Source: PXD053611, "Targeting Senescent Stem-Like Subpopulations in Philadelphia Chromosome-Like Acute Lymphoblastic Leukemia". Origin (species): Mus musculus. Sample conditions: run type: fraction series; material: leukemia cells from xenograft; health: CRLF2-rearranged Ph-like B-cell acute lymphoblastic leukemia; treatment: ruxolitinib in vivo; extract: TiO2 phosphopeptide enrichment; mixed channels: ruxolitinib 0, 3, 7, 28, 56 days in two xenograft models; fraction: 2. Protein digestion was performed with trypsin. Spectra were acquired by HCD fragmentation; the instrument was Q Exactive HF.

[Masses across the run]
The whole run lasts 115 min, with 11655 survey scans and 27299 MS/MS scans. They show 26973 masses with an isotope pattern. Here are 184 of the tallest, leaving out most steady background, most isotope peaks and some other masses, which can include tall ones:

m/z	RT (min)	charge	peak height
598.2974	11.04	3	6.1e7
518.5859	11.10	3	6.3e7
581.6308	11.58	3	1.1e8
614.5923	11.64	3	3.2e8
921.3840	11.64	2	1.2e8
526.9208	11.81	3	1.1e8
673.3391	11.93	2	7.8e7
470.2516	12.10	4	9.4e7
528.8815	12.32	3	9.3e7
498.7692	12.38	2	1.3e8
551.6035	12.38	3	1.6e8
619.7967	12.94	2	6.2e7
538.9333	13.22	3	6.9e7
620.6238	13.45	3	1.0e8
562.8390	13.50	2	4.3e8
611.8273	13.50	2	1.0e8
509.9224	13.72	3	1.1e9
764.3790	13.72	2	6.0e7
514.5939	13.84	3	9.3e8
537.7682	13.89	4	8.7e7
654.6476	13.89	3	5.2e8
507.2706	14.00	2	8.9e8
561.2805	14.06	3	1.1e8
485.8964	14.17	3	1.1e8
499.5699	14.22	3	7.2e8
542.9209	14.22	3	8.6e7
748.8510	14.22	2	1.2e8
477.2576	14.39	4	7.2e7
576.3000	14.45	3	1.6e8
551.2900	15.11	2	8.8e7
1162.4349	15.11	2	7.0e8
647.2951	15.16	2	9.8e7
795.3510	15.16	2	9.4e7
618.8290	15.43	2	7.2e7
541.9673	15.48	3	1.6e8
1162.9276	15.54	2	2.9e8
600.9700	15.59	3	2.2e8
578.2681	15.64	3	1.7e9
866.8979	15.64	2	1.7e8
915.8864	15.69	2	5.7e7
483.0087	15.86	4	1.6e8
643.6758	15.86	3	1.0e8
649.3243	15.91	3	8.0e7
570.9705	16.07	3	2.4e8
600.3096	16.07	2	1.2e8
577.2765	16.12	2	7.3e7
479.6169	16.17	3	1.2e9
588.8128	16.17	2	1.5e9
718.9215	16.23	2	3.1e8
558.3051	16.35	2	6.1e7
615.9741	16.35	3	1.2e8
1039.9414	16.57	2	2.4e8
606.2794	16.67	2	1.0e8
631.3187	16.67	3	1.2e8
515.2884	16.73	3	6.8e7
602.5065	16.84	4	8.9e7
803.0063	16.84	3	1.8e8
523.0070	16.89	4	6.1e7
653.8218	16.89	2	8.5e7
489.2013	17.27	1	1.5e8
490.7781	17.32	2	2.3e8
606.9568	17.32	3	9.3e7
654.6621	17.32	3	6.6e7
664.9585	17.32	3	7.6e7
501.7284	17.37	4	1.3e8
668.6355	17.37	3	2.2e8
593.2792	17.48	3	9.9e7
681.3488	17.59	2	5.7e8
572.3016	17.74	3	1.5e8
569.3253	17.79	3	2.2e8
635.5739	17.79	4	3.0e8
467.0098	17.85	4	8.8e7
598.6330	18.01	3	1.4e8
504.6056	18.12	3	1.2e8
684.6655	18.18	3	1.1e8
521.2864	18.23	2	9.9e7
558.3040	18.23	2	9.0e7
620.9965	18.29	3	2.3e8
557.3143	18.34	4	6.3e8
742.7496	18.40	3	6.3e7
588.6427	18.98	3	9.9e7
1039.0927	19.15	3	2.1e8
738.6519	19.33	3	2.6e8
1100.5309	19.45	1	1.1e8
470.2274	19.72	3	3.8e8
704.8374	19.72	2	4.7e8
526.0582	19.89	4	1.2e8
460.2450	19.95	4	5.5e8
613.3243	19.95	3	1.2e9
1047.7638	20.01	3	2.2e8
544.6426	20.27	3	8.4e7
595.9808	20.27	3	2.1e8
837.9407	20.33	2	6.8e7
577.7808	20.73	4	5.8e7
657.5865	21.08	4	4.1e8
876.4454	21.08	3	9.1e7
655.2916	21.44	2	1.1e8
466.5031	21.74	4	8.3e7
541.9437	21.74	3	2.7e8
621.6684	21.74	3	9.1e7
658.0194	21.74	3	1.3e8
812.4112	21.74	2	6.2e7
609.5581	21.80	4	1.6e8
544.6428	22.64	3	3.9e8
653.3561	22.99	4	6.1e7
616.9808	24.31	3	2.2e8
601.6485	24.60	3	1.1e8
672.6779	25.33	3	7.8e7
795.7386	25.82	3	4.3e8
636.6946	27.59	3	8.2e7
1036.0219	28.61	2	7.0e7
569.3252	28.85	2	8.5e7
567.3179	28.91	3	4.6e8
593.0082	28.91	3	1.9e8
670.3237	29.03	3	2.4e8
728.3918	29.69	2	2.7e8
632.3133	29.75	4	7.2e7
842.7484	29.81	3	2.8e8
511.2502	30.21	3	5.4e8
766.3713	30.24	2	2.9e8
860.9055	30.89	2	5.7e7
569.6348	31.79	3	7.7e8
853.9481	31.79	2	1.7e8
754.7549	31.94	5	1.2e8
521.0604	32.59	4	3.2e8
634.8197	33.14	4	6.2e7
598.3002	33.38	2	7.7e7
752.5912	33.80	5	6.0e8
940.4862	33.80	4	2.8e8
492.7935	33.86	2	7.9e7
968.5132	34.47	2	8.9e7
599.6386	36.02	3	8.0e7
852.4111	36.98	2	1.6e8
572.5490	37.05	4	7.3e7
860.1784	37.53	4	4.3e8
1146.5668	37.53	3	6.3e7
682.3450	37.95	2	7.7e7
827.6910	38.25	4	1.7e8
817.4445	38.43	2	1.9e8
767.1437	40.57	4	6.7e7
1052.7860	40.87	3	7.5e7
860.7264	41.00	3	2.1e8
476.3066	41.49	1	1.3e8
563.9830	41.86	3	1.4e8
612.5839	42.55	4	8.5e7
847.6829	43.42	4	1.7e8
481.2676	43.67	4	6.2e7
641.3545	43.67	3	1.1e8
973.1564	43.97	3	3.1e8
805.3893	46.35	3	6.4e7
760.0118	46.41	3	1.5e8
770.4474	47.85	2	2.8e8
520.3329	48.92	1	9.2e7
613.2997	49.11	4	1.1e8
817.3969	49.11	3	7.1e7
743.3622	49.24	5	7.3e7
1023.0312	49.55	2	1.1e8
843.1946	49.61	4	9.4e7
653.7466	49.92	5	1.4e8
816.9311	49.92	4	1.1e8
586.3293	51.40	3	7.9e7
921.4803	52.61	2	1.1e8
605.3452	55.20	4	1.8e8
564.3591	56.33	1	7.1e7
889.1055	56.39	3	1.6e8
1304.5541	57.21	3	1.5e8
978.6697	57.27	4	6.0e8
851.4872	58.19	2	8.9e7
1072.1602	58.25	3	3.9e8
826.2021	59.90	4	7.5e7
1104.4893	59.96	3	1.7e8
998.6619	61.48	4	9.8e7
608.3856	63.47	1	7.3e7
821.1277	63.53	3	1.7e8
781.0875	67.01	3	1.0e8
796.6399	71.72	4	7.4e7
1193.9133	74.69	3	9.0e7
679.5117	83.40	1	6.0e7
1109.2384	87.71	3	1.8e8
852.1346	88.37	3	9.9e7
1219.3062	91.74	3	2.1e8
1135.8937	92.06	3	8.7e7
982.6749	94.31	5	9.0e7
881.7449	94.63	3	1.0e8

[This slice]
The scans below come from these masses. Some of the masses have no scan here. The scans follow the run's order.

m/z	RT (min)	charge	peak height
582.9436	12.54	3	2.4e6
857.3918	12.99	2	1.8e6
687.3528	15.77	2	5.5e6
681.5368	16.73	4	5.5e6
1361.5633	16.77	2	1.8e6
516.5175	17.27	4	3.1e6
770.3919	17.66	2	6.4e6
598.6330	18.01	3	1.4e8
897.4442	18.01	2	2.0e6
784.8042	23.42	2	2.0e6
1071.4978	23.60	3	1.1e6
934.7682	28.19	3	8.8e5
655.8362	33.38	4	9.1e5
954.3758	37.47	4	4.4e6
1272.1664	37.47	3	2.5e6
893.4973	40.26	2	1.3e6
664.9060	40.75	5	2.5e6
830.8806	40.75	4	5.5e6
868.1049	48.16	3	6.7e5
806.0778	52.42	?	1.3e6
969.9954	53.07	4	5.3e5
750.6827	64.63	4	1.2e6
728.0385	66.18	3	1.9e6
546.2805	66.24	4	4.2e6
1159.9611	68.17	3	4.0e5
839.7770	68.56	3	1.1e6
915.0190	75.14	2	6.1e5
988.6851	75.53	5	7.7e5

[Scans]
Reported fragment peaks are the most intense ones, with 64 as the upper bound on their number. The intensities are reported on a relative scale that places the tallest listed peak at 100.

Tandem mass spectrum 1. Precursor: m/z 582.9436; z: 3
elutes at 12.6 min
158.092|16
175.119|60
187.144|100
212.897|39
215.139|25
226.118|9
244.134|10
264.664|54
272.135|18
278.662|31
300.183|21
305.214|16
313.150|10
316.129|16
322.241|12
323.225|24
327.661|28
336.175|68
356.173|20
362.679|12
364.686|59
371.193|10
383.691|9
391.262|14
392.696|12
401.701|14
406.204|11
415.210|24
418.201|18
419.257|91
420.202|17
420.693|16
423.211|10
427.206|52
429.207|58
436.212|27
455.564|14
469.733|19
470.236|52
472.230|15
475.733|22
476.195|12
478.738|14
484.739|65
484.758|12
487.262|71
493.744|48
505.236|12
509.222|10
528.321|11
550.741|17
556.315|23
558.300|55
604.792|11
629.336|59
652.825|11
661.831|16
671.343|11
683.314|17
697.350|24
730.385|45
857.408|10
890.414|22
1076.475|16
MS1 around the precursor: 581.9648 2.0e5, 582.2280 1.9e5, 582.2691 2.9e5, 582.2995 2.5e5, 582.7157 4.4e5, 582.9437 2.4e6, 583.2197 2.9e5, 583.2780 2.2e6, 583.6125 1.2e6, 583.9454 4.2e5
Peak labels: 175.119 y1, 487.262 y4, 244.134 y4++, 558.300 y5, 629.336 y6, 730.385 y7, 890.414 y8, 1076.475 y10, 419.257 b1, 556.315 b2, 278.662 b2++, 671.343 b3, 336.175 b3++, 364.686 b4++, 857.408 b5, 429.207 b5++, 509.222 b6++, 158.092 y1-NH3, 272.135 y2-NH3, 470.236 y4-NH3, 327.661 b3-NH3++, 356.173 b4-NH3++, 420.202 b5-H2O++, 420.693 b5-NH3++, 550.741 b7-H2O++, 391.262 a1, 528.321 a2, 313.150 internal PTN, 305.214 intact tag
Match: (tmtpro)-NHDGEC(cam)TAAPTNR - confident

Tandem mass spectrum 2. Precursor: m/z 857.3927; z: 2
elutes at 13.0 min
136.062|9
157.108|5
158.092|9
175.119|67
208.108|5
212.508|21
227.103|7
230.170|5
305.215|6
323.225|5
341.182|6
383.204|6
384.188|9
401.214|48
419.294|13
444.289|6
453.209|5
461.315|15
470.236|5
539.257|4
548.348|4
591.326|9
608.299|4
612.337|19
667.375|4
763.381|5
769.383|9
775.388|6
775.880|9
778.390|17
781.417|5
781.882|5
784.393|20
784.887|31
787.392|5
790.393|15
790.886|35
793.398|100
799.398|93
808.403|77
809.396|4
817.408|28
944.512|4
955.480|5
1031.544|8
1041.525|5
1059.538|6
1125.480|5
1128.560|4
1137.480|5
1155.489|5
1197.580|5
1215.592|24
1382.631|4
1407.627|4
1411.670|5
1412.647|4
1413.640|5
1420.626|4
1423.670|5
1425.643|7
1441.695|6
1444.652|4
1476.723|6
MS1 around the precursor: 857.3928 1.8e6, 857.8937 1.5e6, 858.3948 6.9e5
Peak labels: 175.119 y1, 401.214 y3, 461.315 b1, 548.348 b2, 1059.538 b7, 157.108 y1-H2O, 158.092 y1-NH3, 383.204 y3-H2O, 384.188 y3-NH3, 470.236 y4-H3PO4, 1155.489 y11-H3PO4, 781.417 b4-NH3, 955.480 b6-NH3, 1041.525 b7-H2O, 1128.560 b8-H2O, 1215.592 b9-H3PO4, 608.299 b9-H3PO4++, 1441.695 b11-H3PO4, 1031.544 a7, 808.403 precursor-H3PO4++, 305.215 intact tag
Match: (tmtpro)-RSYSSSSSS(ph)PER - confident

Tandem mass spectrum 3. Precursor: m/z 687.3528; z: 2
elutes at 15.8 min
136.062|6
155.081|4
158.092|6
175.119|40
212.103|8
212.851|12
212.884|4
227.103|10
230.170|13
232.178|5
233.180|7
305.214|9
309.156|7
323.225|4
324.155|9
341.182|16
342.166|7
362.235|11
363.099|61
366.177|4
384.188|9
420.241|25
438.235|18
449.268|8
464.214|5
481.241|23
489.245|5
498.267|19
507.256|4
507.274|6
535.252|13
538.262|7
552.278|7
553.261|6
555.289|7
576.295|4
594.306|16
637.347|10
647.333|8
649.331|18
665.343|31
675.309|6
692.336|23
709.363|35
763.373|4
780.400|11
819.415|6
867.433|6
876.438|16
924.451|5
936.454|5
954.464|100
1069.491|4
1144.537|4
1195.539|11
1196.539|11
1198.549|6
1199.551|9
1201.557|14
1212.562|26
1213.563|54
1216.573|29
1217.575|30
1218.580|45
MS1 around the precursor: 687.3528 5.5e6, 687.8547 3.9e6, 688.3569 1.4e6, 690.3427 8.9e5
Peak labels: 175.119 y1, 709.363 y6, 780.400 y7, 867.433 y8, 954.464 y9, 420.241 b1, 507.274 b2, 594.306 b3, 665.343 b4, 158.092 y1-NH3, 692.336 y6-NH3, 763.373 y7-NH3, 936.454 y9-H2O, 576.295 b3-H2O, 647.333 b4-H2O, 637.347 a4, 305.214 intact tag
Match: (tmtpro)-DSSAGLSNYR - tentative; or (tmtpro)-DSASGLSNYR - doubtful
The order of two neighbouring residues is in doubt.

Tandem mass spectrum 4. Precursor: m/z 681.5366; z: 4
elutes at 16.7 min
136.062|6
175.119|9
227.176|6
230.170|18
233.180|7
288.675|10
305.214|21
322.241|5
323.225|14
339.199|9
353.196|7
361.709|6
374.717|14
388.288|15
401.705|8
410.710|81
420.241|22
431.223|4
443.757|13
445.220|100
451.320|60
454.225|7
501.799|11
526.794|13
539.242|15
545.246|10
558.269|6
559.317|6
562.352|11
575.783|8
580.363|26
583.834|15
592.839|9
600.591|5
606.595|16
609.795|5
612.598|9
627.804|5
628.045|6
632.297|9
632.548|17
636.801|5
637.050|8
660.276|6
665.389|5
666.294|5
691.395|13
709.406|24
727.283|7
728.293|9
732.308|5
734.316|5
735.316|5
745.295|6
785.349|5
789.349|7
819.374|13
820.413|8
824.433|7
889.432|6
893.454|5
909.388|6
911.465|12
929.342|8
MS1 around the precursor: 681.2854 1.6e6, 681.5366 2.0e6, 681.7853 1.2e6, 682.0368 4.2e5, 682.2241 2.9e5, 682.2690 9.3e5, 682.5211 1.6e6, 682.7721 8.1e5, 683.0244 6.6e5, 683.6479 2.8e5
Peak labels: 451.320 y1, 580.363 y2, 709.406 y3, 824.433 y4, 911.465 y5, 420.241 b1, 288.675 b2++, 353.196 b3++, 820.413 b4, 410.710 b4++, 562.352 y2-H2O, 691.395 y3-H2O, 893.454 y5-H2O, 819.374 y11-H3PO4++, 559.317 b2-NH3, 401.705 b4-H2O++, 889.432 b5-H3PO4, 445.220 b5-H3PO4++, 558.269 b7-H3PO4++, 305.214 intact tag
Match: (tmtpro)-DREDS(ph)PERC(cam)S(ph)DSDEEK(tmtpro) with an M+1 precursor - leaning; or (tmtpro)-DREDS(ph)PERC(cam)SDS(ph)DEEK(tmtpro) with an M+1 precursor - doubtful
Same sequence; the site is what is uncertain.

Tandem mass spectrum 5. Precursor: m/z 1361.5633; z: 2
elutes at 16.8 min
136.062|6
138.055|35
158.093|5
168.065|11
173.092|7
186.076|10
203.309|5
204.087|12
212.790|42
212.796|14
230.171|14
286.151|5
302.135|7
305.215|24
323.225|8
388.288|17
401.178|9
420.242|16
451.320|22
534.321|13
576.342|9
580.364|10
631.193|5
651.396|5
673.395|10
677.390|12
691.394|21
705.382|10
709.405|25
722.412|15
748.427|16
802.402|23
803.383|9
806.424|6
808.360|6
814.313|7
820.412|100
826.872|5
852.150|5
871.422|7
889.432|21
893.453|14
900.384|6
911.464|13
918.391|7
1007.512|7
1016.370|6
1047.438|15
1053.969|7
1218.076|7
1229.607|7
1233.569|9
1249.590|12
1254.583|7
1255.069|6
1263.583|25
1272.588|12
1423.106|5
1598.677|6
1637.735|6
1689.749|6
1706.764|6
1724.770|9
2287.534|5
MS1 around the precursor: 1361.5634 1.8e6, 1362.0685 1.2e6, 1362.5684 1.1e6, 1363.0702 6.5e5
Peak labels: 451.320 y1, 580.364 y2, 709.405 y3, 911.464 y5, 420.242 b1, 576.342 b2, 705.382 b3, 820.412 b4, 691.394 y3-H2O, 806.424 y4-H2O, 893.453 y5-H2O, 1637.735 y11-H3PO4, 802.402 b4-H2O, 803.383 b4-NH3, 889.432 b5-H3PO4, 677.390 a3, 401.178 internal RED, 305.215 intact tag
Match: (tmtpro)-DREDS(ph)PERC(cam)S(ph)DSDEEK(tmtpro) - fairly confident; or (tmtpro)-DREDS(ph)PERC(cam)SDS(ph)DEEK(tmtpro) - doubtful
Same sequence; the site is what is uncertain.

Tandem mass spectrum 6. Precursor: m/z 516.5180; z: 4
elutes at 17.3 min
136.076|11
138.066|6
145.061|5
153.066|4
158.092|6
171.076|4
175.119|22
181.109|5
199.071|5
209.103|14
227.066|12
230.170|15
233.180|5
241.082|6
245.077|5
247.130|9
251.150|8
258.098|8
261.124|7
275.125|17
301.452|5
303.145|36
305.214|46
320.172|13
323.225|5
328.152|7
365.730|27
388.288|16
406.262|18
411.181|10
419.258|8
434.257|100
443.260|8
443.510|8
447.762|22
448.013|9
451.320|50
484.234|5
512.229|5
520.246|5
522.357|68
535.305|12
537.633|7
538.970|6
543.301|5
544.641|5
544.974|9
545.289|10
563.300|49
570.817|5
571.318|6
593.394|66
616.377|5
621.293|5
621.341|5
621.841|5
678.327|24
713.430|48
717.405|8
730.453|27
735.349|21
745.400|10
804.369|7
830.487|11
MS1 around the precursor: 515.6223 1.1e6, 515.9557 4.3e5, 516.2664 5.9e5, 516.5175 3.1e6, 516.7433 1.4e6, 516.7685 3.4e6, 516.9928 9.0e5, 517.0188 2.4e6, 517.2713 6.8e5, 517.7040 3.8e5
Peak labels: 451.320 y1, 522.357 y2, 593.394 y3, 730.453 y4, 365.730 y4++, 570.817 y7++, 621.341 y8++, 434.257 b1, 563.300 b2, 678.327 b3, 735.349 b4, 713.430 y4-NH3, 545.289 b2-H2O, 804.369 b5-H2O, 406.262 a1, 535.305 a2, 145.061 internal GS, 181.109 internal HA-CO, 209.103 internal HA, 227.066 internal ED-H2O, 245.077 internal ED, 247.130 internal HH-CO, 251.150 internal LH, 275.125 internal HH, 411.181 internal C(cam)LH, 512.229 internal TC(cam)LH, 305.214 intact tag, 571.318 y7++ M+1, 621.841 y8++ M+1
Match: (tmtpro)-EEDGSTC(cam)LHHAAK(tmtpro) - confident

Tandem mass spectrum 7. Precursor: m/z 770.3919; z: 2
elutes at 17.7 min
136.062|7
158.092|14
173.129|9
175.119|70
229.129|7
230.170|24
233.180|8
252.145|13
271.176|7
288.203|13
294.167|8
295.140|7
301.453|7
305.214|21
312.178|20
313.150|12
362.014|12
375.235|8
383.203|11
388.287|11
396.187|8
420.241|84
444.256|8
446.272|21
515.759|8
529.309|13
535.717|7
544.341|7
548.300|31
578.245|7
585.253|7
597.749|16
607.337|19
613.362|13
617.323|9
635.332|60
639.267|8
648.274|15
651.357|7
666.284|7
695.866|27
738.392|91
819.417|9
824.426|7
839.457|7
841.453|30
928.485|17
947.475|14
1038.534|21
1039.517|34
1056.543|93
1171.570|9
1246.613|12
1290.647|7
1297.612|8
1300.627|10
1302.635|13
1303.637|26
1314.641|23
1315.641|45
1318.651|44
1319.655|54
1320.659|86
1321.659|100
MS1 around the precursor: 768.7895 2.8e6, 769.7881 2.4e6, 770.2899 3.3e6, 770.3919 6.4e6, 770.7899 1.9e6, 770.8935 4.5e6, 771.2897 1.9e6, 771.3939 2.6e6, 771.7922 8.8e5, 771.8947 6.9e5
Peak labels: 175.119 y1, 288.203 y2, 375.235 y3, 446.272 y4, 420.241 b1, 548.300 b2, 635.332 b3, 819.417 b5, 947.475 b6, 158.092 y1-NH3, 271.176 y2-NH3, 529.309 y5-CH4SO, 396.187 y7-NH3++, 841.453 y8-CH4SO, 928.485 y9-CH4SO, 1056.543 y10-CH4SO, 617.323 b3-H2O, 607.337 a3, 738.392 precursor-CH4SO++, 295.140 internal QSP-H2O, 313.150 internal QSP, 305.214 intact tag
Match: (tmtpro)-DQSPSQM(ox)ASLR - confident

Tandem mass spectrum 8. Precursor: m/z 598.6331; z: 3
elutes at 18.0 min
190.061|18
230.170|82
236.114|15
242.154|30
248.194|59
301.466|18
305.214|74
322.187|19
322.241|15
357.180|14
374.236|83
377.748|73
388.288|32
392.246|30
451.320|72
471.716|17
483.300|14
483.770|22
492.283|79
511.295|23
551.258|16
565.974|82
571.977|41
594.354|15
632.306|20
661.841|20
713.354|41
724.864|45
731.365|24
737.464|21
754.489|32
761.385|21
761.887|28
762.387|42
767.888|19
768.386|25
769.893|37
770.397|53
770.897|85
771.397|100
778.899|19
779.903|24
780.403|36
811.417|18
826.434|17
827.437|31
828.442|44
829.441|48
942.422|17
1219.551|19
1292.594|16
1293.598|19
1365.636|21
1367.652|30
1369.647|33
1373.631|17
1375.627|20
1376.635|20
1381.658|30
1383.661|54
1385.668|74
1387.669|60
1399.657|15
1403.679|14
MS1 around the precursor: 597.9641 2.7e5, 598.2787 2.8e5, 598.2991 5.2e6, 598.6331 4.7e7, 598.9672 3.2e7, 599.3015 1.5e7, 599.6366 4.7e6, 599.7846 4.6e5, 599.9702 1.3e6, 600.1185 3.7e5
Peak labels: 451.320 y1, 754.489 y3, 377.748 y3++, 492.283 y5++, 392.246 b1, 737.464 y3-NH3, 483.770 y5-NH3++, 511.295 b2-H2O, 713.354 b4-H3PO4, 357.180 b4-H3PO4++, 942.422 b6-H3PO4, 471.716 b6-H3PO4++, 565.974 precursor-H3PO4+++, 305.214 intact tag
Match: (tmtpro)-SHS(ph)DNDRFK(tmtpro) - tentative; or (tmtpro)-S(ph)HSDNDRFK(tmtpro) - tentative
Same sequence; the site is what is uncertain.

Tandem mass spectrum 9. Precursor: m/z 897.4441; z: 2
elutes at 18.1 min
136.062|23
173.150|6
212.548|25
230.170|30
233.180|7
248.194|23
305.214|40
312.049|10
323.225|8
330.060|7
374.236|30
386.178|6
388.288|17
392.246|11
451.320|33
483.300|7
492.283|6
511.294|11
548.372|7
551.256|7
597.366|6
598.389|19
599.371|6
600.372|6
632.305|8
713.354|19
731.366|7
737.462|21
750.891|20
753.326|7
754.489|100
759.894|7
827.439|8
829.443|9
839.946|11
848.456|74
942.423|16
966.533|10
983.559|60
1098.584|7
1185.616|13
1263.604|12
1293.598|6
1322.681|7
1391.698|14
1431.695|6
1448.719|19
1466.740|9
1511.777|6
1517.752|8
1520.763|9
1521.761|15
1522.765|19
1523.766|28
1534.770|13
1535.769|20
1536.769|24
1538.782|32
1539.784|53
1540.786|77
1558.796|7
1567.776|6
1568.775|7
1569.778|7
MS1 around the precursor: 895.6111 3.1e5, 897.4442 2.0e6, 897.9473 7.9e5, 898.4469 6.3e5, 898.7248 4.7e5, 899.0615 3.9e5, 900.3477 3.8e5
Peak labels: 451.320 y1, 598.389 y2, 754.489 y3, 983.559 y5, 492.283 y5++, 1098.584 y6, 1185.616 y7, 1322.681 y8, 737.462 y3-NH3, 966.533 y5-NH3, 511.294 b2-H3PO4, 713.354 b4-H3PO4, 942.423 b6-H3PO4, 848.456 precursor-H3PO4++, 386.178 internal NDR, 305.214 intact tag
Match: (tmtpro)-S(ph)HSDNDRFK(tmtpro) - confident

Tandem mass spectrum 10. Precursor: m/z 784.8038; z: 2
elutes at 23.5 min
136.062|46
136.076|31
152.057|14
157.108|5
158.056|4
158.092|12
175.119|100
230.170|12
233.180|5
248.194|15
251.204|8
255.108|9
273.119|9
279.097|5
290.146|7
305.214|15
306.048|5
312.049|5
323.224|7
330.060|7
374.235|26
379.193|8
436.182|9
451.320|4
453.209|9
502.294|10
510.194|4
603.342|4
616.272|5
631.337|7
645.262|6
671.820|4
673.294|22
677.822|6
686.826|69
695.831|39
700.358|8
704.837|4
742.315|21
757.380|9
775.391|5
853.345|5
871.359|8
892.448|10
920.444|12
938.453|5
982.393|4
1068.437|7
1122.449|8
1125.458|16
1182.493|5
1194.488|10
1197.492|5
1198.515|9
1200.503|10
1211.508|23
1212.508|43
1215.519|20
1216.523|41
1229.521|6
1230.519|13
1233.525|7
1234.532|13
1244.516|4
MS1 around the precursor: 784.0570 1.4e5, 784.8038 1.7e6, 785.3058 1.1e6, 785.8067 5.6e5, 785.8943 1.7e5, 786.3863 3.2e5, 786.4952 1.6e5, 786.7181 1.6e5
Peak labels: 175.119 y1, 290.146 y2, 453.209 y3, 616.272 y4, 673.294 y5, 157.108 y1-H2O, 158.092 y1-NH3, 273.119 y2-NH3, 436.182 y3-NH3, 742.315 y6-H3PO4, 871.359 y7-H3PO4, 502.294 b2-H3PO4, 631.337 b3-H3PO4, 136.076 Imm-Y, 305.214 intact tag
Match: (tmtpro)-S(ph)QES(ph)GYYDR - confident

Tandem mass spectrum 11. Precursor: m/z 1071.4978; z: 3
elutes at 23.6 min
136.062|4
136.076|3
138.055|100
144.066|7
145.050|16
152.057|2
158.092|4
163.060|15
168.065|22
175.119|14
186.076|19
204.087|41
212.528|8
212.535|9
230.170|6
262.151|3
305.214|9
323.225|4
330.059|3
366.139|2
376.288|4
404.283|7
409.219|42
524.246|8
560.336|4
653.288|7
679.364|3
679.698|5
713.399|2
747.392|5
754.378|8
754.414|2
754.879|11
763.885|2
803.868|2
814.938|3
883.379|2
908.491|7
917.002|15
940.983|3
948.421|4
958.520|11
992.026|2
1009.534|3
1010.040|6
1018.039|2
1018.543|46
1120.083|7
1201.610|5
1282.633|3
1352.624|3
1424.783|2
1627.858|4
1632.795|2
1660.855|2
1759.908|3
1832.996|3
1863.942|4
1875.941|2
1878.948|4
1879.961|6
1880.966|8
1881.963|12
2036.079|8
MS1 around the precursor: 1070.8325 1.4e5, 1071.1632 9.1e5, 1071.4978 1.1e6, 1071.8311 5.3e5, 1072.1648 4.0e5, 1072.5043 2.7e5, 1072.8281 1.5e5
Peak labels: 175.119 y1, 409.219 y3, 524.246 y4, 653.288 y5, 883.379 y7, 404.283 b1, 1424.783 b7, 158.092 y1-NH3, 376.288 a1, 138.055 HexNAc fragment oxonium, 144.066 HexNAc fragment oxonium, 168.065 HexNAc-2H2O oxonium, 186.076 HexNAc-H2O oxonium, 204.087 HexNAc oxonium, 366.139 HexHexNAc oxonium, 679.364 Y1+++, 917.002 Y0++, 1018.543 Y1++, 1120.083 Y2++, 1832.996 Y0, 2036.079 Y1, 136.076 Imm-Y, 305.214 intact tag, 679.698 Y1+++ M+1
Match: (tmtpro)-VN(HexNAc2Hex6)K(tmtpro)TEEDYAR with an M+1 precursor - fairly confident

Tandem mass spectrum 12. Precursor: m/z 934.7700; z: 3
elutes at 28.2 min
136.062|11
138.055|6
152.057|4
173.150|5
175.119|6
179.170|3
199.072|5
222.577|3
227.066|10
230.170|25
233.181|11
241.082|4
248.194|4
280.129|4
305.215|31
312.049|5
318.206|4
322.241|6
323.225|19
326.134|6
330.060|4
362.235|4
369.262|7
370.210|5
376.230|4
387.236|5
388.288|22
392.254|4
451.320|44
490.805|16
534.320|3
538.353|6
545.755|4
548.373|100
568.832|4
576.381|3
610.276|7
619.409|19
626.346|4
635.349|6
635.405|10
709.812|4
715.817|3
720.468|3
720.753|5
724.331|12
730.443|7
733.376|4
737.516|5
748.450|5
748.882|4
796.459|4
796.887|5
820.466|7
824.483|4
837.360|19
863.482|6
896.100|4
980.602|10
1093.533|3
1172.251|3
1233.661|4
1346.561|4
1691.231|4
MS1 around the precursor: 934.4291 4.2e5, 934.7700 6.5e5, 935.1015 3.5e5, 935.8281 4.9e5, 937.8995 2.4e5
Peak labels: 451.320 y1, 548.373 y2, 619.409 y3, 748.450 y4, 863.482 y5, 1093.533 y7, 737.516 b1, 369.262 b1++, 730.443 y4-H2O, 305.215 intact tag
Match: (tmtpro)-K(tmtpro)QESS(ph)DDDDDDDEAPK(tmtpro) with an M+1 precursor - tentative; or (tmtpro)-K(tmtpro)QES(ph)SDDDDDDDEAPK(tmtpro) with an M+1 precursor - doubtful
Same sequence; the site is what is uncertain.

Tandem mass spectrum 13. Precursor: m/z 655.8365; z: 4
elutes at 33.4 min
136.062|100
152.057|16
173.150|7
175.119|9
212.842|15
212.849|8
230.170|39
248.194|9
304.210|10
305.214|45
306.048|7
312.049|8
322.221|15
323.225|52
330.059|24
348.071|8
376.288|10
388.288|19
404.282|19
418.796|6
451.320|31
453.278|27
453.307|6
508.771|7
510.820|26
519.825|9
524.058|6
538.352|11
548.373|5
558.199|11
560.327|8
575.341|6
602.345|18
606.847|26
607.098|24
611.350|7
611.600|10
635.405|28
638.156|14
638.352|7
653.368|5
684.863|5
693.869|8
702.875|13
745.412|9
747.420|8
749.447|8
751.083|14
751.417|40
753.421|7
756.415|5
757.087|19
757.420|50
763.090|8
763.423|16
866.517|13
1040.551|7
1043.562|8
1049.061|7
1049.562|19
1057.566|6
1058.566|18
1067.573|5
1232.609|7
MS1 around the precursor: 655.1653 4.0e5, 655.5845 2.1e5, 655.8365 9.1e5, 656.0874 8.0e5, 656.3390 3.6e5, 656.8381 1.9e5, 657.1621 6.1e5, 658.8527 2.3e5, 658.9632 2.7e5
Peak labels: 451.320 y1, 538.352 y2, 635.405 y3, 749.447 y4, 453.278 y5++, 560.327 y7++, 404.282 b1, 418.796 b2++, 638.352 y9-H3PO4++, 702.875 y10-H3PO4++, 453.307 b3-H3PO4++, 510.820 b4-H3PO4++, 575.341 b5-H3PO4++, 376.288 a1, 305.214 intact tag
Match: (tmtpro)-VK(tmtpro)S(ph)DESS(ph)VDRNPSK(tmtpro) - tentative; or (tmtpro)-VK(tmtpro)S(ph)DES(ph)SVDRNPSK(tmtpro) - tentative
Same sequence; the site is what is uncertain.

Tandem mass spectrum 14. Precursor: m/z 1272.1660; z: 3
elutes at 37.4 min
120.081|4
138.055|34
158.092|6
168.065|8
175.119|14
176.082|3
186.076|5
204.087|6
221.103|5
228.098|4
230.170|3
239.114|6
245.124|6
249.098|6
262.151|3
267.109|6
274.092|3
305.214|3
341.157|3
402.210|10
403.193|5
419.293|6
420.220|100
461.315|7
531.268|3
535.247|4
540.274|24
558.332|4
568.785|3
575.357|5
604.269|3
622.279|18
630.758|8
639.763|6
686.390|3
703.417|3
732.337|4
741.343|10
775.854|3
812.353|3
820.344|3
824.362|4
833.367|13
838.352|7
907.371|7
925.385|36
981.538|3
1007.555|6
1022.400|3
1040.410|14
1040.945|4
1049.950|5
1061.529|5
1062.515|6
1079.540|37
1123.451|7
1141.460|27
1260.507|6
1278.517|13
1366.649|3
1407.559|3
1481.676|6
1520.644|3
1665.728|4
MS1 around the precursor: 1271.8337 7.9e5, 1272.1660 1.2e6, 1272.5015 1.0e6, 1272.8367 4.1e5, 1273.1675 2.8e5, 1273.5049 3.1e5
Peak labels: 175.119 y1, 262.151 y2, 420.220 y4, 535.247 y5, 622.279 y6, 838.352 y8, 925.385 y9, 1040.410 y10, 1141.460 y11, 1278.517 y12, 639.763 y12++, 1407.559 y13, 1520.644 y14, 461.315 b1, 575.357 b2, 703.417 b4, 1079.540 b8, 540.274 b8++, 568.785 b9++, 1366.649 b11, 1481.676 b12, 741.343 b12++, 158.092 y1-NH3, 245.124 y2-NH3, 402.210 y4-H2O, 403.193 y4-NH3, 604.269 y6-H2O, 820.344 y8-H2O, 907.371 y9-H2O, 1022.400 y10-H2O, 1123.451 y11-H2O, 1260.507 y12-H2O, 630.758 y12-H2O++, 558.332 b2-NH3, 686.390 b4-NH3, 1061.529 b8-H2O, 1062.515 b8-NH3, 531.268 b8-H2O++, 732.337 b12-H2O++, 775.854 b13-H3PO4++, 1665.728 b14-H3PO4, 833.367 b14-H3PO4++, 221.103 internal HT-H2O, 239.114 internal HT, 249.098 internal EH-H2O, 267.109 internal EH, 120.081 Imm-F, 305.214 intact tag
Match: (tmtpro)-RNAGSSSDGTEDS(ph)DFS(ph)TDLEHTDSSESDGTSR with an M+1 precursor - tentative; or (tmtpro)-RNAGSSSDGTEDS(ph)DFST(ph)DLEHTDSSESDGTSR with an M+1 precursor - tentative
Same sequence; the site is what is uncertain.

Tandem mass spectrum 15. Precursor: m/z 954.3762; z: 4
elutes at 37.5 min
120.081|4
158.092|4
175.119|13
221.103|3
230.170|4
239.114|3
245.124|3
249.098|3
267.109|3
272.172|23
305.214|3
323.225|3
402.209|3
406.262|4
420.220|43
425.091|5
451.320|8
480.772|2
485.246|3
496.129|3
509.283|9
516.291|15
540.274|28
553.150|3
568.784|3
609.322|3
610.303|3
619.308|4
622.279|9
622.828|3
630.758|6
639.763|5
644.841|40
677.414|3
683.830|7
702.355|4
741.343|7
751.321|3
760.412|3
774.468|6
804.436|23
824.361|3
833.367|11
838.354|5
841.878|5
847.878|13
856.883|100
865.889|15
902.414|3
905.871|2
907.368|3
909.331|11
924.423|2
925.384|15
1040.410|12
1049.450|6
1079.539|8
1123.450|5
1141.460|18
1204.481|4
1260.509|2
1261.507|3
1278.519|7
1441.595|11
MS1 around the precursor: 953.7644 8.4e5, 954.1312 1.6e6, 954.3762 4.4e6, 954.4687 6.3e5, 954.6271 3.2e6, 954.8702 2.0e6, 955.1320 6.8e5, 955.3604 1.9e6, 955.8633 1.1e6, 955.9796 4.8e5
Peak labels: 175.119 y1, 420.220 y4, 622.279 y6, 751.321 y7, 838.354 y8, 925.384 y9, 1040.410 y10, 1141.460 y11, 1278.519 y12, 639.763 y12++, 1079.539 b8, 540.274 b8++, 568.784 b9++, 619.308 b10++, 683.830 b11++, 741.343 b12++, 158.092 y1-NH3, 245.124 y2-NH3, 402.209 y4-H2O, 907.368 y9-H2O, 1123.450 y11-H2O, 1260.509 y12-H2O, 630.758 y12-H2O++, 610.303 b10-H2O++, 833.367 b14-H3PO4++, 120.081 Imm-F, 305.214 intact tag, 1261.507 y12-H2O M+1
Match: (tmtpro)-RNAGSSSDGTEDS(ph)DFS(ph)TDLEHTDSSESDGTSR with an M+1 precursor - tentative; or (tmtpro)-RNAGSSSDGTEDS(ph)DFST(ph)DLEHTDSSESDGTSR with an M+1 precursor - tentative
Same sequence; the site is what is uncertain.

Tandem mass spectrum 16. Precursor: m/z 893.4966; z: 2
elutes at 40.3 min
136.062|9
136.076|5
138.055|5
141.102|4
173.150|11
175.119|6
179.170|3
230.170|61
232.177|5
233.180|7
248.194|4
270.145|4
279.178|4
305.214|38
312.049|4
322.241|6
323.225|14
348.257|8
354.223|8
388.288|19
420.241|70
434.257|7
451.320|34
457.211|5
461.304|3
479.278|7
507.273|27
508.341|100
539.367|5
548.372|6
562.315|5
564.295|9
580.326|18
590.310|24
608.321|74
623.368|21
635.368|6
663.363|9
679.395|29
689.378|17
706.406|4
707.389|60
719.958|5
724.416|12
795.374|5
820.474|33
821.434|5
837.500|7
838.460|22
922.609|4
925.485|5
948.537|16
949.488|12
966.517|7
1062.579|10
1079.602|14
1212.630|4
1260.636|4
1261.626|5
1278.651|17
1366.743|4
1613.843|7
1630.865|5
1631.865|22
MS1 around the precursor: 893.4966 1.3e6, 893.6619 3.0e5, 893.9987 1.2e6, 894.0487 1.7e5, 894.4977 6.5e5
Peak labels: 451.320 y1, 508.341 y2, 623.368 y3, 724.416 y4, 838.460 y5, 966.517 y6, 1079.602 y7, 1366.743 y10, 420.241 b1, 507.273 b2, 608.321 b3, 707.389 b4, 820.474 b5, 948.537 b6, 1062.579 b7, 1278.651 b9, 706.406 y4-H2O, 821.434 y5-NH3, 949.488 y6-NH3, 590.310 b3-H2O, 689.378 b4-H2O, 1260.636 b9-H2O, 1261.626 b9-NH3, 479.278 a2, 580.326 a3, 679.395 a4, 305.214 intact tag
Match: (tmtpro)-DSTVLQNTDGK(tmtpro) - confident

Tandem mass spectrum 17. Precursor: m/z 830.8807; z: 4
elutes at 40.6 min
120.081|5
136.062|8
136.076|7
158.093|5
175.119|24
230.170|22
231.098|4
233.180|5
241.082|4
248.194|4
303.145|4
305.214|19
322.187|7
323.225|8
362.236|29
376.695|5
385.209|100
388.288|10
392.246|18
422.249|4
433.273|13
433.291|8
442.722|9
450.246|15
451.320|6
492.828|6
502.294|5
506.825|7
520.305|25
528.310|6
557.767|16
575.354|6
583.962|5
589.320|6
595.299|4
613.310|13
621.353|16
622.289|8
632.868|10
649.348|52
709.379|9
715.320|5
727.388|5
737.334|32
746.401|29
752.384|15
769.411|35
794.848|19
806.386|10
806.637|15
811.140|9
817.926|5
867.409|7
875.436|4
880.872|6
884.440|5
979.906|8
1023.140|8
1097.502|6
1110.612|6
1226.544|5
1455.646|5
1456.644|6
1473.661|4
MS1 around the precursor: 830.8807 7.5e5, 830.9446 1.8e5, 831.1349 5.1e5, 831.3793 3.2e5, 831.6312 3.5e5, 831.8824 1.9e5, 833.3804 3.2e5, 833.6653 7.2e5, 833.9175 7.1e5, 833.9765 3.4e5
Peak labels: 175.119 y1, 322.187 y2, 450.246 y3, 769.411 y5, 385.209 y5++, 884.440 y6, 442.722 y6++, 557.767 y8++, 622.289 y9++, 1473.661 y11, 737.334 y11++, 794.848 y12++, 880.872 y14++, 433.273 b1, 433.291 b2++, 506.825 b3++, 575.354 b4++, 632.868 b5++, 422.249 b5+++, 158.093 y1-NH3, 589.320 y4-NH3, 752.384 y5-NH3, 376.695 y5-NH3++, 867.409 y6-NH3, 1097.502 y8-NH3, 1226.544 y9-NH3, 1455.646 y11-H2O, 1456.644 y11-NH3, 979.906 y16-H3PO4++, 817.926 b9-H3PO4++, 875.436 b10-H3PO4++, 806.386 precursor-H3PO4++++, 231.098 internal TE, 595.299 internal YRQF, 120.081 Imm-F, 136.076 Imm-Y, 305.214 intact tag, 806.637 precursor-H3PO4++++ M+1
Match: (tmtpro)-QK(tmtpro)FHDS(ph)EGDDTEETEDYRQFR - confident

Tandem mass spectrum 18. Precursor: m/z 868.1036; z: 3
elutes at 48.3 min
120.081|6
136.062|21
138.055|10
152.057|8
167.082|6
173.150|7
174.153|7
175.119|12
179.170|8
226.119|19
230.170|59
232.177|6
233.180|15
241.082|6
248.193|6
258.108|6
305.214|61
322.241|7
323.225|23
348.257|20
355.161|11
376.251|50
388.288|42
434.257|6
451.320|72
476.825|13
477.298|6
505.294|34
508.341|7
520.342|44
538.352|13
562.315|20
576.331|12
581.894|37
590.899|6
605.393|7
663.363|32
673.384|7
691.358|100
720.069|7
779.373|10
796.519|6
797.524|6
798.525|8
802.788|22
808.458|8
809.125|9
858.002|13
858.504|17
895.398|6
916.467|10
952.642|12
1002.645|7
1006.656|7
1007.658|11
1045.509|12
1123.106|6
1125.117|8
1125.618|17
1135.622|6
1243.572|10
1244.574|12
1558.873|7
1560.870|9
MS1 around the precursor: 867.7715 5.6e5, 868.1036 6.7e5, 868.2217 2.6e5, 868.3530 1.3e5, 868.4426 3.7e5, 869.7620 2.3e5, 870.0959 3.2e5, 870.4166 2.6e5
Peak labels: 451.320 y1, 376.251 b1, 505.294 b2, 562.315 b3, 691.358 b4, 916.467 b6, 1045.509 b7, 520.342 y2-H3PO4, 952.642 y3-H3PO4, 476.825 y3-H3PO4++, 581.894 y5-H3PO4++, 1243.572 b9-H3PO4, 348.257 a1, 477.298 a2, 663.363 a4, 226.119 internal PQ, 258.108 internal QE, 355.161 internal EPQ, 305.214 intact tag, 1244.574 b9-H3PO4 M+1
Match: (tmtpro)-AEGEPQEES(ph)PLK(tmtpro)S(ph)K(tmtpro) with an M+1 precursor - confident

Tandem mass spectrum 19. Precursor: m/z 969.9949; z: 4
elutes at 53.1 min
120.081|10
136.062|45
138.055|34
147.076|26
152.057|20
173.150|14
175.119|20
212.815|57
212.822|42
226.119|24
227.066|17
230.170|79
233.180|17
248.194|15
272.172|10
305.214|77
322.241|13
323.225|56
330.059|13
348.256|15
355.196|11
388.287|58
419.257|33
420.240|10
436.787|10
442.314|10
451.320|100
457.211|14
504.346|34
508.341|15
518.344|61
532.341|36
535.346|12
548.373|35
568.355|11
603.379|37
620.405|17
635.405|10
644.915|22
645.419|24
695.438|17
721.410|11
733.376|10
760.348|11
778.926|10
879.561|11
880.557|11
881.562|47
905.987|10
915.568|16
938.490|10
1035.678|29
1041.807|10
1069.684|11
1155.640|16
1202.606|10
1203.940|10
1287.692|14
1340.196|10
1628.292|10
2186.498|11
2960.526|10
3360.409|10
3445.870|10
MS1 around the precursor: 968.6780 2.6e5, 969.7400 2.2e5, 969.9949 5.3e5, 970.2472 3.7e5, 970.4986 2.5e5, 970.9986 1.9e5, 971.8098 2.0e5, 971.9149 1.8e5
Peak labels: 451.320 y1, 442.314 y2++, 1069.684 y4, 535.346 y4++, 721.410 y7++, 778.926 y8++, 419.257 b1, 532.341 b2, 603.379 b3, 1035.678 b4, 518.344 b4++, 644.915 b7++, 695.438 b8++, 1628.292 y21-H2O++, 504.346 a2, 355.196 internal PGVT, 305.214 intact tag, 645.419 b7++ M+1
Match: (tmtpro)-NLAK(tmtpro)PGVTSTS(ph)DSEDEDDQEGEK(tmtpro)K(tmtpro) with an M+1 precursor - doubtful; or (tmtpro)-NLAK(tmtpro)PGVTSTSDS(ph)EDEDDQEGEK(tmtpro)K(tmtpro) with an M+1 precursor - doubtful; or (tmtpro)-NLAK(tmtpro)PGVTS(ph)TSDSEDEDDQEGEK(tmtpro)K(tmtpro) with an M+1 precursor - doubtful; or (tmtpro)-NLAK(tmtpro)PGVTST(ph)SDSEDEDDQEGEK(tmtpro)K(tmtpro) with an M+1 precursor - doubtful
Same sequence; the site is what is uncertain.

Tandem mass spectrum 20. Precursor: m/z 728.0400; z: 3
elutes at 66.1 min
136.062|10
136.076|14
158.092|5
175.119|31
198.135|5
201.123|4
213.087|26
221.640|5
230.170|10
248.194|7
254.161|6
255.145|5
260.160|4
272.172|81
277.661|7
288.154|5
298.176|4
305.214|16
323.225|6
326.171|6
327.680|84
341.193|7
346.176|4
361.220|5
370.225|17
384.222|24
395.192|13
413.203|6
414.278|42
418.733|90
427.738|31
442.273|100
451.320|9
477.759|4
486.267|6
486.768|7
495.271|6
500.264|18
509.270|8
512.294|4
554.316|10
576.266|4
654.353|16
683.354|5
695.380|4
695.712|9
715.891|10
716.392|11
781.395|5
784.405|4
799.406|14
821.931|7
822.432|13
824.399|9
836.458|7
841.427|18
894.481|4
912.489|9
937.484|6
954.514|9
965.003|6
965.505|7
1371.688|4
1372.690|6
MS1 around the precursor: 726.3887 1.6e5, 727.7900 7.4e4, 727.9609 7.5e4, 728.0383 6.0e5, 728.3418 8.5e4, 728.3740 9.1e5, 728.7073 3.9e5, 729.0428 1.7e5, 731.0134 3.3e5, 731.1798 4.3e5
Peak labels: 175.119 y1, 272.172 y2, 442.273 b1, 221.640 b1++, 654.353 b3, 327.680 b3++, 384.222 b4++, 427.738 b5++, 509.270 b6++, 158.092 y1-NH3, 254.161 y2-H2O, 255.145 y2-NH3, 341.193 y3-H3PO4, 554.316 y5-H3PO4, 277.661 y5-H3PO4++, 683.354 y6-H3PO4, 784.405 y7-H3PO4, 841.427 y8-H3PO4, 954.514 y9-H3PO4, 477.759 y9-H3PO4++, 715.891 y13-H3PO4++, 821.931 y15-H3PO4++, 836.458 b5-H2O, 418.733 b5-H2O++, 500.264 b6-H2O++, 414.278 a1, 695.380 precursor-H3PO4+++, 201.123 internal IS, 213.087 internal PD, 326.171 internal PDI, 413.203 internal PDIS, 576.266 internal PDISY, 136.076 Imm-Y, 305.214 intact tag, 695.712 precursor-H3PO4+++ M+1, 716.392 y13-H3PO4++ M+1, 822.432 y15-H3PO4++ M+1
Match: (tmtpro)-HPDISYILGTEGRS(ph)PR - confident

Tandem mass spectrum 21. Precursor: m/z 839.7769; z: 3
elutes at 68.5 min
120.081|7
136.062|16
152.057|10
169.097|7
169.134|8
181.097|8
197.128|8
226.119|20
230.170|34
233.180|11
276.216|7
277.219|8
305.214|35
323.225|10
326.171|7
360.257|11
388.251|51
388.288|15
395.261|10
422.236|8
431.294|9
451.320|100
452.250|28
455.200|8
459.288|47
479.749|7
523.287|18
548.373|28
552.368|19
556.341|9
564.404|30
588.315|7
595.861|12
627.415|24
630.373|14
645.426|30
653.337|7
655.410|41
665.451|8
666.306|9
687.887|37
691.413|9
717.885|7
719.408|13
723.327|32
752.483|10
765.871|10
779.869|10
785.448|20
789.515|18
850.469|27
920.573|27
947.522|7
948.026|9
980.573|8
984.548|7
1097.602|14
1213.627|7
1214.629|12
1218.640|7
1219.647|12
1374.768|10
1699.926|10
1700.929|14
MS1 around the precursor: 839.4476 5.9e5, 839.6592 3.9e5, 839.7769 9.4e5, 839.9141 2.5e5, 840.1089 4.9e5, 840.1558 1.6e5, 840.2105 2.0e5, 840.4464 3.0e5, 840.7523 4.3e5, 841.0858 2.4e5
Peak labels: 451.320 y1, 552.368 y2, 665.451 y3, 752.483 y4, 920.573 y6, 595.861 y8++, 452.250 b1, 523.287 b2, 719.408 b4, 630.373 y9-H3PO4++, 1374.768 y10-H3PO4, 687.887 y10-H3PO4++, 1699.926 y13-H3PO4, 850.469 y13-H3PO4++, 459.288 b2-CH4SO, 556.341 b3-CH4SO, 655.410 b4-CH4SO, 980.573 b7-CH4SO, 691.413 a4, 326.171 internal PLD, 305.214 intact tag, 1700.929 y13-H3PO4 M+1
Match: (tmtpro)-M(ox)APVPLDDS(ph)NRPASLTK(tmtpro) with an M+1 precursor - confident

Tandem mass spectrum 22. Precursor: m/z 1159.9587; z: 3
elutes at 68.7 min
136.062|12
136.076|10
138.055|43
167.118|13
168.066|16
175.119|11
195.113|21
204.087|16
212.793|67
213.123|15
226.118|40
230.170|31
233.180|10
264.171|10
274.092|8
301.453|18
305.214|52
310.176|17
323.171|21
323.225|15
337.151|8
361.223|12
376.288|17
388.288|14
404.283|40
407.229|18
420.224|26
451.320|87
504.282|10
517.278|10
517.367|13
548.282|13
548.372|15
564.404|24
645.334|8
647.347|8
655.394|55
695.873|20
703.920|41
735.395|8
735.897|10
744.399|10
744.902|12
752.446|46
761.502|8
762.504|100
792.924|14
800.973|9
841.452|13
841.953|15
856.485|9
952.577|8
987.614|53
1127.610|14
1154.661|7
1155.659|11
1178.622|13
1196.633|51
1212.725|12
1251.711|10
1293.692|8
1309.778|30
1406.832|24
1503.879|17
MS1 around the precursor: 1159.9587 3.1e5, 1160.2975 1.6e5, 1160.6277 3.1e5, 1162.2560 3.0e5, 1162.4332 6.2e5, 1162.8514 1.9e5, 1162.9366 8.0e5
Peak labels: 451.320 y1, 564.404 y2, 762.504 y4, 987.614 y6, 1212.725 y8, 1309.778 y9, 655.394 y9++, 1406.832 y10, 703.920 y10++, 1503.879 y11, 752.446 y11++, 800.973 y12++, 404.283 b1, 517.367 b2, 856.485 b5, 1127.610 b7, 1196.633 b8-H3PO4, 1293.692 b9-H3PO4, 647.347 b9-H3PO4++, 695.873 b10-H3PO4++, 744.399 b11-H3PO4++, 792.924 b12-H3PO4++, 841.452 b13-H3PO4++, 376.288 a1, 167.118 internal PP-CO, 195.113 internal PP, 226.118 internal PQ, 323.171 internal PPQ, 420.224 internal PPPQ, 517.278 internal PPPPQ, 548.282 internal PPQPQ, 645.334 internal PPPQPQ, 305.214 intact tag, 744.902 b11-H3PO4++ M+1, 841.953 b13-H3PO4++ M+1
Match: (tmtpro)-VISHDRDS(ph)PPPPPPPPPPPQPQPTLK(tmtpro) with an M+1 precursor - confident

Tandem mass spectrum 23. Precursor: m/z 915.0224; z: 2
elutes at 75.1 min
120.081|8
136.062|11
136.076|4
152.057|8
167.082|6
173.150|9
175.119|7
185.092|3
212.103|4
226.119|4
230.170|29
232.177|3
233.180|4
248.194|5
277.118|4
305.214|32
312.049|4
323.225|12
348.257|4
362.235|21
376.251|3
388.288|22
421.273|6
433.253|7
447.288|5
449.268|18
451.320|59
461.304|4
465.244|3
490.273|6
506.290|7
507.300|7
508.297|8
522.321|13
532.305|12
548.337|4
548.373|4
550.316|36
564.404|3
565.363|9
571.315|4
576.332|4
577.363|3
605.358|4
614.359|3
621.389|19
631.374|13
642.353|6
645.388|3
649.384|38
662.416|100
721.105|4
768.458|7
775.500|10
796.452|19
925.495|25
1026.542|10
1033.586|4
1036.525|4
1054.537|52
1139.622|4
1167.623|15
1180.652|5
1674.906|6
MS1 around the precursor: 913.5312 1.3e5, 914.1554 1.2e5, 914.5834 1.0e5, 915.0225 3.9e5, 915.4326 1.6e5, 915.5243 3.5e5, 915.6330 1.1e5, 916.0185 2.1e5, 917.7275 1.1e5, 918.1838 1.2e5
Peak labels: 451.320 y1, 565.363 y2, 662.416 y3, 775.500 y4, 1033.586 y6, 1180.652 y7, 362.235 b1, 449.268 b2, 550.316 b3, 649.384 b4, 796.452 b5, 925.495 b6, 1054.537 b7, 1167.623 b8, 548.337 y2-NH3, 645.388 y3-NH3, 532.305 b3-H2O, 631.374 b4-H2O, 1036.525 b7-H2O, 421.273 a2, 522.321 a3, 621.389 a4, 768.458 a5, 1026.542 a7, 1139.622 a8, 212.103 internal PN, 277.118 internal FE, 120.081 Imm-F, 305.214 intact tag
Match: (tmtpro)-GSTVFEELPNK(tmtpro) - confident

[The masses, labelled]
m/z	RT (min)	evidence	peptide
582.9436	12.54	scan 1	(tmtpro)-NHDGEC(cam)TAAPTNR
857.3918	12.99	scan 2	(tmtpro)-RSYSSSSSS(ph)PER
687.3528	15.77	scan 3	(tmtpro)-DSSAGLSNYR (uncertain)
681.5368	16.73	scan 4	(tmtpro)-DREDS(ph)PERC(cam)S(ph)DSDEEK(tmtpro) with an M+1 precursor (site uncertain)
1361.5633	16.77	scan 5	(tmtpro)-DREDS(ph)PERC(cam)S(ph)DSDEEK(tmtpro) (site uncertain)
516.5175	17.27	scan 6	(tmtpro)-EEDGSTC(cam)LHHAAK(tmtpro)
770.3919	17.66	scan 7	(tmtpro)-DQSPSQM(ox)ASLR
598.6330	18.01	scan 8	(tmtpro)-SHS(ph)DNDRFK(tmtpro) (site uncertain)
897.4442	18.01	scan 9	(tmtpro)-S(ph)HSDNDRFK(tmtpro)
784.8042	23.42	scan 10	(tmtpro)-S(ph)QES(ph)GYYDR
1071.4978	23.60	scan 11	(tmtpro)-VN(HexNAc2Hex6)K(tmtpro)TEEDYAR with an M+1 precursor
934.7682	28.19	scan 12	(tmtpro)-K(tmtpro)QESS(ph)DDDDDDDEAPK(tmtpro) with an M+1 precursor (site uncertain)
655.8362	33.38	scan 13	(tmtpro)-VK(tmtpro)S(ph)DESS(ph)VDRNPSK(tmtpro) (site uncertain)
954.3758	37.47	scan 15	(tmtpro)-RNAGSSSDGTEDS(ph)DFS(ph)TDLEHTDSSESDGTSR with an M+1 precursor (site uncertain)
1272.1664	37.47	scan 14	(tmtpro)-RNAGSSSDGTEDS(ph)DFS(ph)TDLEHTDSSESDGTSR with an M+1 precursor (site uncertain)
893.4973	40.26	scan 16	(tmtpro)-DSTVLQNTDGK(tmtpro)
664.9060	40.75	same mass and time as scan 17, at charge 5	(tmtpro)-QK(tmtpro)FHDS(ph)EGDDTEETEDYRQFR
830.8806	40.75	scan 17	(tmtpro)-QK(tmtpro)FHDS(ph)EGDDTEETEDYRQFR
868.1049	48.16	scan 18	(tmtpro)-AEGEPQEES(ph)PLK(tmtpro)S(ph)K(tmtpro) with an M+1 precursor
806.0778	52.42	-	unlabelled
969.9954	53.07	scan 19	(tmtpro)-NLAK(tmtpro)PGVTSTS(ph)DSEDEDDQEGEK(tmtpro)K(tmtpro) with an M+1 precursor (site uncertain)
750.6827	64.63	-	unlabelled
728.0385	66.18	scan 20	(tmtpro)-HPDISYILGTEGRS(ph)PR
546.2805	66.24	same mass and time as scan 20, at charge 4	(tmtpro)-HPDISYILGTEGRS(ph)PR
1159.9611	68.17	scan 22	(tmtpro)-VISHDRDS(ph)PPPPPPPPPPPQPQPTLK(tmtpro) with an M+1 precursor
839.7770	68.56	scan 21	(tmtpro)-M(ox)APVPLDDS(ph)NRPASLTK(tmtpro) with an M+1 precursor
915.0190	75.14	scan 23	(tmtpro)-GSTVFEELPNK(tmtpro)
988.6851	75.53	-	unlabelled